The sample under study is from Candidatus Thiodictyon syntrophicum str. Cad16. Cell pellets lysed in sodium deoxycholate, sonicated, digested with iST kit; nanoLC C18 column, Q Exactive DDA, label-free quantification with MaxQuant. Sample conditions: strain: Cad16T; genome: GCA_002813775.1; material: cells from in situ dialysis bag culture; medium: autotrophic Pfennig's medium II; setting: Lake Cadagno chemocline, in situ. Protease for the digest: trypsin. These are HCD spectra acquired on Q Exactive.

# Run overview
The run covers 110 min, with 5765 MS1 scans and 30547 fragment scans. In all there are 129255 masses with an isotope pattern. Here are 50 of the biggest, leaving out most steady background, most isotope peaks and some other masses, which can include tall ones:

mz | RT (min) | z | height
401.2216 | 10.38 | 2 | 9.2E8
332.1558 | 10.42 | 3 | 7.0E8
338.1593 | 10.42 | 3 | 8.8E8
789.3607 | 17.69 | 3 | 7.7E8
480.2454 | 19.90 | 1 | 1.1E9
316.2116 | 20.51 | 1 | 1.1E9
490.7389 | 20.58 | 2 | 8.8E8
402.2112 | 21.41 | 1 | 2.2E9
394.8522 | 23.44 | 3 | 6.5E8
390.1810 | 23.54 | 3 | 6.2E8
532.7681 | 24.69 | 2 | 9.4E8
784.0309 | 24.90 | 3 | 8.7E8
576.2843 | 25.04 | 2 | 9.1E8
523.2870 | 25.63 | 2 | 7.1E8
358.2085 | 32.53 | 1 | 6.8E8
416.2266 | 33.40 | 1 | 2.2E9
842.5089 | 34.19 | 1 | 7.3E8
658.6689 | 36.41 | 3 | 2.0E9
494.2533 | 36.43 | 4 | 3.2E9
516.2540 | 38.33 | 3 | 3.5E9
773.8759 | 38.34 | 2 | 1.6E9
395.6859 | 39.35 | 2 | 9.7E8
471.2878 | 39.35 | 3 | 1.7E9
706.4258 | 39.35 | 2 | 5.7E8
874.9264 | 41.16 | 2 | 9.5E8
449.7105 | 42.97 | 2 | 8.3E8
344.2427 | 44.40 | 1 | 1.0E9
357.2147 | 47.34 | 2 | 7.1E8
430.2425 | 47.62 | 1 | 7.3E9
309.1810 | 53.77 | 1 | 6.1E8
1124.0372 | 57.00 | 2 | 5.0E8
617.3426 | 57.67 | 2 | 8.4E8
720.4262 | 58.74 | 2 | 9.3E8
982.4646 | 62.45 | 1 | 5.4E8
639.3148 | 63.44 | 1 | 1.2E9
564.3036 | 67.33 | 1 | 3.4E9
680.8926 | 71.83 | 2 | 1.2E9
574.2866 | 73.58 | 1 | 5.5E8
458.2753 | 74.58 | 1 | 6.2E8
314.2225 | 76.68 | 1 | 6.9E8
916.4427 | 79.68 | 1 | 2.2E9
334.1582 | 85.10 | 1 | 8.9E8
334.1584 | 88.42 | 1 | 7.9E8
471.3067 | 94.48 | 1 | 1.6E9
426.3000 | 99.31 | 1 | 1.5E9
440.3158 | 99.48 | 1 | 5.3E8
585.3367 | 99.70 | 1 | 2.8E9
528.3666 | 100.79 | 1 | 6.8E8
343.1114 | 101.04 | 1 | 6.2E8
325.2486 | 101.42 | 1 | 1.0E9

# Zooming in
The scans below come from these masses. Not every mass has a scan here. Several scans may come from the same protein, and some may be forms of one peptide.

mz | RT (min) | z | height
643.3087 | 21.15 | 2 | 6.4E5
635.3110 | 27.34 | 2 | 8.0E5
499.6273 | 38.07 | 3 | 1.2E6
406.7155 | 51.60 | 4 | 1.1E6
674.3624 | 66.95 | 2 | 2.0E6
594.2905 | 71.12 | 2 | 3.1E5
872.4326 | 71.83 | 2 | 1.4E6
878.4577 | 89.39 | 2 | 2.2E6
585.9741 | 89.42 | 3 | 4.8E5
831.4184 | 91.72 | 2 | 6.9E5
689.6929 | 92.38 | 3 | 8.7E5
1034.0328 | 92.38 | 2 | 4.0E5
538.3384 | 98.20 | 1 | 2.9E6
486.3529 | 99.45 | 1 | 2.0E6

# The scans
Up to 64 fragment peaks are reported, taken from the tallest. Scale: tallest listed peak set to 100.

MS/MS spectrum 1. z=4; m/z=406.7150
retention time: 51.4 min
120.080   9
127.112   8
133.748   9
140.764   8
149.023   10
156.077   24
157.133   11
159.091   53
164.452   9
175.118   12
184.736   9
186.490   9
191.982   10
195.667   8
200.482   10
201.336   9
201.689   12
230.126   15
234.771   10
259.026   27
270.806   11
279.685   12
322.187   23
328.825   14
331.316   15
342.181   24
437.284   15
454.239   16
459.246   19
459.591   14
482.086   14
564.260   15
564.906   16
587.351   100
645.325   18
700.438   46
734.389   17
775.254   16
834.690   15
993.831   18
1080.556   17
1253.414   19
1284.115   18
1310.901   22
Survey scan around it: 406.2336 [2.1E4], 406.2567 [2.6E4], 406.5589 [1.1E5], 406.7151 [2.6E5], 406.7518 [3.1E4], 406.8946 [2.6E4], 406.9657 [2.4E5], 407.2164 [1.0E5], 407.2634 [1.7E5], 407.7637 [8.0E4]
Fragment assignments:
120.080  imm F
157.133  a(2)
159.091  imm W
175.118  y(1)
230.126  y(3)++
322.187  y(2)
459.246  y(3)
645.325  y(4)
Sequence: LATVHTGADLWHFR
Chance of being right: 0.75
Protein: Nitrogenase molybdenum-iron protein beta chain (THSYN_08875, A0A2K8U641, Candidatus Thiodictyon), if the peptide is right

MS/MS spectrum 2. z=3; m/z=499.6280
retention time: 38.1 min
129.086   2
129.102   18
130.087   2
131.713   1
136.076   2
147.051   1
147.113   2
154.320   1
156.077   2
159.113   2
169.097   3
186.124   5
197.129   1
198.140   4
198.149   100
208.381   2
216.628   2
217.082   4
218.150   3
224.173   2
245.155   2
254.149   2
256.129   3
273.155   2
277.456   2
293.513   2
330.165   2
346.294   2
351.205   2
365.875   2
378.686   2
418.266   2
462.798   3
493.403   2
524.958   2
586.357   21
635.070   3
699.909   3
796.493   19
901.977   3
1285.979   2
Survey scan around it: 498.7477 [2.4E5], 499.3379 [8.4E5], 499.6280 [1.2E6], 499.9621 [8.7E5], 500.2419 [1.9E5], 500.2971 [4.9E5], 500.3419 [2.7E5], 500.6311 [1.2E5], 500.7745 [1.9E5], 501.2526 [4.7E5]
Fragment assignments:
129.102  y(1)-H2O
130.087  y(1)-NH3
147.113  y(1)
159.113  a(2)
169.097  b(2)-H2O
218.150  y(2)
245.155  y(5)++
256.129  int(PAS)
273.155  int(SGK)
330.165  int(SEL)
418.266  y(4)
462.798  y(9)++
586.357  y(6)
796.493  y(8)
Sequence: VSELSGKPIPASLAK
Chance of being right: 0.99
Protein: Nitrogenase molybdenum-iron protein beta chain (THSYN_08875, A0A2K8U641, Candidatus Thiodictyon)

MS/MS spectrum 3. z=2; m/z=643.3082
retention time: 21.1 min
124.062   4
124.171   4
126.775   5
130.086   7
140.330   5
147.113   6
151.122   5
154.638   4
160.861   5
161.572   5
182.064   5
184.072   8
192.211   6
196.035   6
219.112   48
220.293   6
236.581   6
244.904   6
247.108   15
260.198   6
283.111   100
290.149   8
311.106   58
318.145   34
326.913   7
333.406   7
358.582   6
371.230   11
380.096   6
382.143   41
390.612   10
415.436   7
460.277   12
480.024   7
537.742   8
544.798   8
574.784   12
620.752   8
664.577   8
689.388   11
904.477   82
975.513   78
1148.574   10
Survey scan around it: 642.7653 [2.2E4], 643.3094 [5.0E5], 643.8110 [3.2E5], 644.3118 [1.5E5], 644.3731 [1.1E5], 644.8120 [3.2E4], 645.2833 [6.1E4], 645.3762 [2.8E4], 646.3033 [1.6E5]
Fragment assignments:
130.086  y(1)-NH3
147.113  y(1)
247.108  b(2)-CH4SO
260.198  y(2)
283.111  a(2)
311.106  b(2)
318.145  b(3)-CH4SO
371.230  y(3)-H2O
382.143  b(3)
460.277  y(4)
689.388  y(6)
904.477  y(9)
975.513  y(10)
Sequence: M[+15.9949]YAGGTTQAEIK
Chance of being right: 0.99
Protein: Nitrogenase molybdenum-iron protein beta chain (THSYN_08875, A0A2K8U641, Candidatus Thiodictyon)

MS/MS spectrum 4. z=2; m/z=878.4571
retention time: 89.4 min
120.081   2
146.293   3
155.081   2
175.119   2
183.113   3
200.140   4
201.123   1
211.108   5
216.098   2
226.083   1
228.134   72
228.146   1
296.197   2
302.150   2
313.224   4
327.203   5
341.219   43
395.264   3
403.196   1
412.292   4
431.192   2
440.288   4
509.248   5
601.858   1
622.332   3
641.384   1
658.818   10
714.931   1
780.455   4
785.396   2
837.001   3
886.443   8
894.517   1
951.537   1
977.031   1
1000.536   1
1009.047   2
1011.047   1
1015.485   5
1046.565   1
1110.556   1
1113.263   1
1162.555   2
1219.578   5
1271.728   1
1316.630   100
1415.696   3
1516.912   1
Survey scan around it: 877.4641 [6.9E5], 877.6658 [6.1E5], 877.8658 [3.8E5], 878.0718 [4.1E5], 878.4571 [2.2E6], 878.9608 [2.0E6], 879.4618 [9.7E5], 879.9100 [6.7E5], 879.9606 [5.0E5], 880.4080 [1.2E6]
Fragment assignments:
120.081  imm F
155.081  int(PG)
175.119  y(1)
200.140  a(2)
211.108  b(2)-NH3
228.134  b(2)
302.150  int(PGF)
313.224  a(3)
327.203  int(NIV)
341.219  b(3)
412.292  a(4)
431.192  int(PGFE)
440.288  b(4)
509.248  y(4)
622.332  y(5)
658.818  y(11)++
785.396  y(6)
886.443  y(7)
1015.485  y(8)
1162.555  y(9)
1219.578  y(10)
1316.630  y(11)
1415.696  y(12)
Sequence: LNIVPGFETYLGNYR
Chance of being right: 0.99
Protein: Nitrogenase molybdenum-iron protein beta chain (THSYN_08875, A0A2K8U641, Candidatus Thiodictyon)

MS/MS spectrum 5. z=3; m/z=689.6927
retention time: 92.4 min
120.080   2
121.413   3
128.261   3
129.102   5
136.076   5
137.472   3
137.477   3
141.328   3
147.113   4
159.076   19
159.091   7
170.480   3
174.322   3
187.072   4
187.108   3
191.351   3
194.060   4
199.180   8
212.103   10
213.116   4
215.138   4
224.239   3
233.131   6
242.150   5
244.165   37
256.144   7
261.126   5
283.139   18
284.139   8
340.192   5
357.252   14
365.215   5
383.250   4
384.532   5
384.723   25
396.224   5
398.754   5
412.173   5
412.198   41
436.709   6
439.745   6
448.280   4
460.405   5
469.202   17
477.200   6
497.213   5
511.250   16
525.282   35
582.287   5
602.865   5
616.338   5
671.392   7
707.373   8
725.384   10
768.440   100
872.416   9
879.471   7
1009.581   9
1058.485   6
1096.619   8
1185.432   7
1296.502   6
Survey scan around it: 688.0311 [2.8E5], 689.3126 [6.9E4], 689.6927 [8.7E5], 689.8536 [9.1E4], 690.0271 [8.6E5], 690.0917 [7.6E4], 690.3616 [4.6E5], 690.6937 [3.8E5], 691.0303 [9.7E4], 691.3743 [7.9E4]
Fragment assignments:
129.102  y(1)-H2O
147.113  y(1)
159.076  a(2)
159.091  imm W
187.072  b(2)
212.103  int(PN)
215.138  int(TL)
233.131  int(LM[+15.9949]-CO)
242.150  int(LQ)
244.165  y(2)
256.144  int(PW-CO)
261.126  int(LM[+15.9949])
283.139  int(APN)
284.139  int(PW)
357.252  y(3)
384.723  y(6)++
396.224  int(PNAI)
412.198  int(QPW)
469.202  b(5)
477.200  int(DTLM[+15.9949])
511.250  int(PNAID)
525.282  int(LQPW)
582.287  b(6)
671.392  y(5)
768.440  y(6)
879.471  y(7)-NH3
1009.581  y(8)
1058.485  b(10)
Sequence: DAPNAIDTLM[+15.9949]LQPWQLPK
Chance of being right: 0.99
Protein: Nitrogenase molybdenum-iron protein beta chain (THSYN_08875, A0A2K8U641, Candidatus Thiodictyon)

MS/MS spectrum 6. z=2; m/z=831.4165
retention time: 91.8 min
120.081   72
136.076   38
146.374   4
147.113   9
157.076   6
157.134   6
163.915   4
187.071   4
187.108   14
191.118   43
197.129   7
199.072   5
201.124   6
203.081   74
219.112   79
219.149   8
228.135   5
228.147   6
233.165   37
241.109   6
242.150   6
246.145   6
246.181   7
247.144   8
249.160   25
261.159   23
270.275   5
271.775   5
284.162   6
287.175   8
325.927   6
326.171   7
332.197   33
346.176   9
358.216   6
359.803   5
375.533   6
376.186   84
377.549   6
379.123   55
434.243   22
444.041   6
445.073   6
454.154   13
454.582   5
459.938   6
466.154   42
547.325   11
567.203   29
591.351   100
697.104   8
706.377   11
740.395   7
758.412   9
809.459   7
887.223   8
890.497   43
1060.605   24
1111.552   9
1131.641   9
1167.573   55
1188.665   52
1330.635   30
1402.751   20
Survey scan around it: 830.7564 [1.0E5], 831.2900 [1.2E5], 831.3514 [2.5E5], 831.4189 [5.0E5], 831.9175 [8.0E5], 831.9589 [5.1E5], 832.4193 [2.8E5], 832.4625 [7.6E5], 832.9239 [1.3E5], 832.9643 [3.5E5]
Fragment assignments:
120.081  imm F
136.076  imm Y
147.113  y(1)
191.118  a(2)
219.112  b(2)
246.181  y(2)
332.197  b(3)
434.243  y(4)
547.325  y(5)
809.459  y(7)
1167.573  y(11)
1330.635  y(12)
Sequence: FALYGDADYVLGMVK
Chance of being right: 0.99
Protein: Nitrogenase molybdenum-iron protein beta chain (THSYN_08875, A0A2K8U641, Candidatus Thiodictyon)

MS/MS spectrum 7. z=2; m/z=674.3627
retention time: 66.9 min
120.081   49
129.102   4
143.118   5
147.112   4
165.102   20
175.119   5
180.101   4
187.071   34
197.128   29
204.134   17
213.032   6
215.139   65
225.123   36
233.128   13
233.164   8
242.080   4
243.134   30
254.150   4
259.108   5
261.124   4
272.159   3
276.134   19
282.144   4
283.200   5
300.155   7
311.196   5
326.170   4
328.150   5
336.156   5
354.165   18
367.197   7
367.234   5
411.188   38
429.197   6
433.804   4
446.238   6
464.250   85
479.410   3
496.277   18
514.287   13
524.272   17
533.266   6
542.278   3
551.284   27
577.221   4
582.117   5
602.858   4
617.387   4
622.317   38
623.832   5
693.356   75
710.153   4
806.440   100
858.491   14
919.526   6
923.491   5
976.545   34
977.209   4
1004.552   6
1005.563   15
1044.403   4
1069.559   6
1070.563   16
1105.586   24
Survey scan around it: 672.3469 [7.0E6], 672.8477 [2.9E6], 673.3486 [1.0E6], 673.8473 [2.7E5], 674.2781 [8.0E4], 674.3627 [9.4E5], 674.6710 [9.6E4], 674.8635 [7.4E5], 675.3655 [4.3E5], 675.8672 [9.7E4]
Fragment assignments:
129.102  y(1)-H2O
147.112  y(1)
187.071  int(EG)
204.134  y(2)
215.139  a(2)
225.123  b(2)-H2O
233.128  int(PY-CO)
243.134  b(2)
261.124  int(PY)
282.144  int(LEG-H2O)
300.155  int(LEG)
354.165  b(3)-H2O
367.197  y(3)
411.188  b(4)-H2O
429.197  b(4)
446.238  y(4)-H2O
464.250  y(4)
514.287  a(5)
524.272  b(5)-H2O
533.266  y(5)-H2O
542.278  b(5)
551.284  y(5)
622.317  y(6)
693.356  y(7)
806.440  y(8)
919.526  y(9)
976.545  y(10)
1105.586  y(11)
Sequence: ELEGILAASPYGK
Chance of being right: 0.99
Protein: Nitrogenase molybdenum-iron protein beta chain (THSYN_08875, A0A2K8U641, Candidatus Thiodictyon)

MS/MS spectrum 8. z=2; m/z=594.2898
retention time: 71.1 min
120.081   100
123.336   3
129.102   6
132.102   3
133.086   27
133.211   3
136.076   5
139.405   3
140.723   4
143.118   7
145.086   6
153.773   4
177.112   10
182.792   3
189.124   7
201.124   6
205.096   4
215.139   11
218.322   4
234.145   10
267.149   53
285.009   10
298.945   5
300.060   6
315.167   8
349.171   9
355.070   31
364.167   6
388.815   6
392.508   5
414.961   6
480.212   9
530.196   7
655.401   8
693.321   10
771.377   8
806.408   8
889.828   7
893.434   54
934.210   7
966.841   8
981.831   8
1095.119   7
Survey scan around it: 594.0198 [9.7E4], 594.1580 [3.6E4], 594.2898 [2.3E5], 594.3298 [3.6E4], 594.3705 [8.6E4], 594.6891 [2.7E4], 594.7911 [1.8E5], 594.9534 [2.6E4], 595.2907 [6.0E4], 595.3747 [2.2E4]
Fragment assignments:
120.081  imm F
129.102  y(1)-H2O
201.124  int(SL)
234.145  y(2)
267.149  a(2)
315.167  int(SLN)
349.171  y(3)
364.167  b(3)-H2O
480.212  y(4)
693.321  y(6)
806.408  y(7)
893.434  y(8)
Sequence: FFSLNVMDSK
Chance of being right: 0.99
Protein: Nitrogenase molybdenum-iron protein beta chain (THSYN_08875, A0A2K8U641, Candidatus Thiodictyon)

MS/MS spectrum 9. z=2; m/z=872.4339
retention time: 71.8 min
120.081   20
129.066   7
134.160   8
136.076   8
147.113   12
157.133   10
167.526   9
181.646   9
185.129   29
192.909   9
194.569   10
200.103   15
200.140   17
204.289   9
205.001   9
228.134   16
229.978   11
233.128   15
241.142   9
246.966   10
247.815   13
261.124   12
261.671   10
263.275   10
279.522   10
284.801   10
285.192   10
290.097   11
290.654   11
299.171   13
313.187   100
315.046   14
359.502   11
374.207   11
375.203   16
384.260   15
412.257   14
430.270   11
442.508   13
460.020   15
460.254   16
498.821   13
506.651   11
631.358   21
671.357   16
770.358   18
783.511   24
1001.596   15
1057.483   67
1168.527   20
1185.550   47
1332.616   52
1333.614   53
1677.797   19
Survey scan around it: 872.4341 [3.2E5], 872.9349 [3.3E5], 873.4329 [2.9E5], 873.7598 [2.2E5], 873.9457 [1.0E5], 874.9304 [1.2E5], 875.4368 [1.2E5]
Fragment assignments:
120.081  imm F
136.076  imm Y
147.113  y(1)
157.133  a(2)
185.129  b(2)
200.103  int(AQ)
200.140  int(QV-CO)
228.134  int(QV)
285.192  a(3)
299.171  int(AQV)
313.187  b(3)
375.203  int(QVF)
384.260  a(4)
412.257  b(4)
770.358  y(6)
1057.483  y(8)
1168.527  y(9)-NH3
1185.550  y(9)
1332.616  y(10)
1333.614  y(10) isotope
Sequence: LAQVFQWTTTEEYK
Chance of being right: 0.99
Protein: Nitrogenase molybdenum-iron protein beta chain (THSYN_08875, A0A2K8U641, Candidatus Thiodictyon)

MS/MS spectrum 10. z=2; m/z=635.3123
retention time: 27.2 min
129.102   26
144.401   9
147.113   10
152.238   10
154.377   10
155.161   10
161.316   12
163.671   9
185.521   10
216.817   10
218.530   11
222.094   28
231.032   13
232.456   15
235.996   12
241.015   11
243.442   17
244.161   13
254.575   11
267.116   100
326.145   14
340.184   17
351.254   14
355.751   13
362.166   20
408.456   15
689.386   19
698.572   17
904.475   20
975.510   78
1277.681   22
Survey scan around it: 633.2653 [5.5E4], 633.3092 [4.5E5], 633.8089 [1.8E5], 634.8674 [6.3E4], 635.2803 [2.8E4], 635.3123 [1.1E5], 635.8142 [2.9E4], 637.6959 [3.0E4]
Compared with scan 3, the neutral mass is about 15.99 Da lighter. Shared peaks include that scan's y(1), y(6), y(9) and y(10).
Fragment assignments:
129.102  y(1)-H2O
147.113  y(1)
267.116  a(2)
689.386  y(6)
904.475  y(9)
975.510  y(10)
Sequence: MYAGGTTQAEIK
Chance of being right: 0.90
Protein: Nitrogenase molybdenum-iron protein beta chain (THSYN_08875, A0A2K8U641, Candidatus Thiodictyon)

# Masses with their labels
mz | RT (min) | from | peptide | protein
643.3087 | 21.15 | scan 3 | M[+15.9949]YAGGTTQAEIK | Nitrogenase molybdenum-iron protein beta chain (A0A2K8U641)
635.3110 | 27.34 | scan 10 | MYAGGTTQAEIK | Nitrogenase molybdenum-iron protein beta chain (A0A2K8U641)
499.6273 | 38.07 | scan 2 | VSELSGKPIPASLAK | Nitrogenase molybdenum-iron protein beta chain (A0A2K8U641)
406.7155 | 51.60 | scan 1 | LATVHTGADLWHFR (uncertain) | Nitrogenase molybdenum-iron protein beta chain (A0A2K8U641), if the peptide is right
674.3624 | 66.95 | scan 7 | ELEGILAASPYGK | Nitrogenase molybdenum-iron protein beta chain (A0A2K8U641)
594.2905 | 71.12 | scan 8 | FFSLNVMDSK | Nitrogenase molybdenum-iron protein beta chain (A0A2K8U641)
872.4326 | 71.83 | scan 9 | LAQVFQWTTTEEYK | Nitrogenase molybdenum-iron protein beta chain (A0A2K8U641)
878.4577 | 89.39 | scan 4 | LNIVPGFETYLGNYR | Nitrogenase molybdenum-iron protein beta chain (A0A2K8U641)
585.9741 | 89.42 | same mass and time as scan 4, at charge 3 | LNIVPGFETYLGNYR | Nitrogenase molybdenum-iron protein beta chain (A0A2K8U641)
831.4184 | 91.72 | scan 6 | FALYGDADYVLGMVK | Nitrogenase molybdenum-iron protein beta chain (A0A2K8U641)
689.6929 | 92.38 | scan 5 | DAPNAIDTLM[+15.9949]LQPWQLPK | Nitrogenase molybdenum-iron protein beta chain (A0A2K8U641)
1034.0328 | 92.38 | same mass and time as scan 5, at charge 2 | DAPNAIDTLM[+15.9949]LQPWQLPK | Nitrogenase molybdenum-iron protein beta chain (A0A2K8U641)
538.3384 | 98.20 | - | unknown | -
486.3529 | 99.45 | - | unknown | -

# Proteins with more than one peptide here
- Scans 2, 3, 4, 5, 6, 7, 8, 9 and 10: 8 peptides of Nitrogenase molybdenum-iron protein beta chain (THSYN_08875, A0A2K8U641, Candidatus Thiodictyon). These scans cover residues 40-53, 207-216, 224-238, 271-300, 332-346, 367-381 and 405-417 of its 523 residues. Scan 1 may belong here too.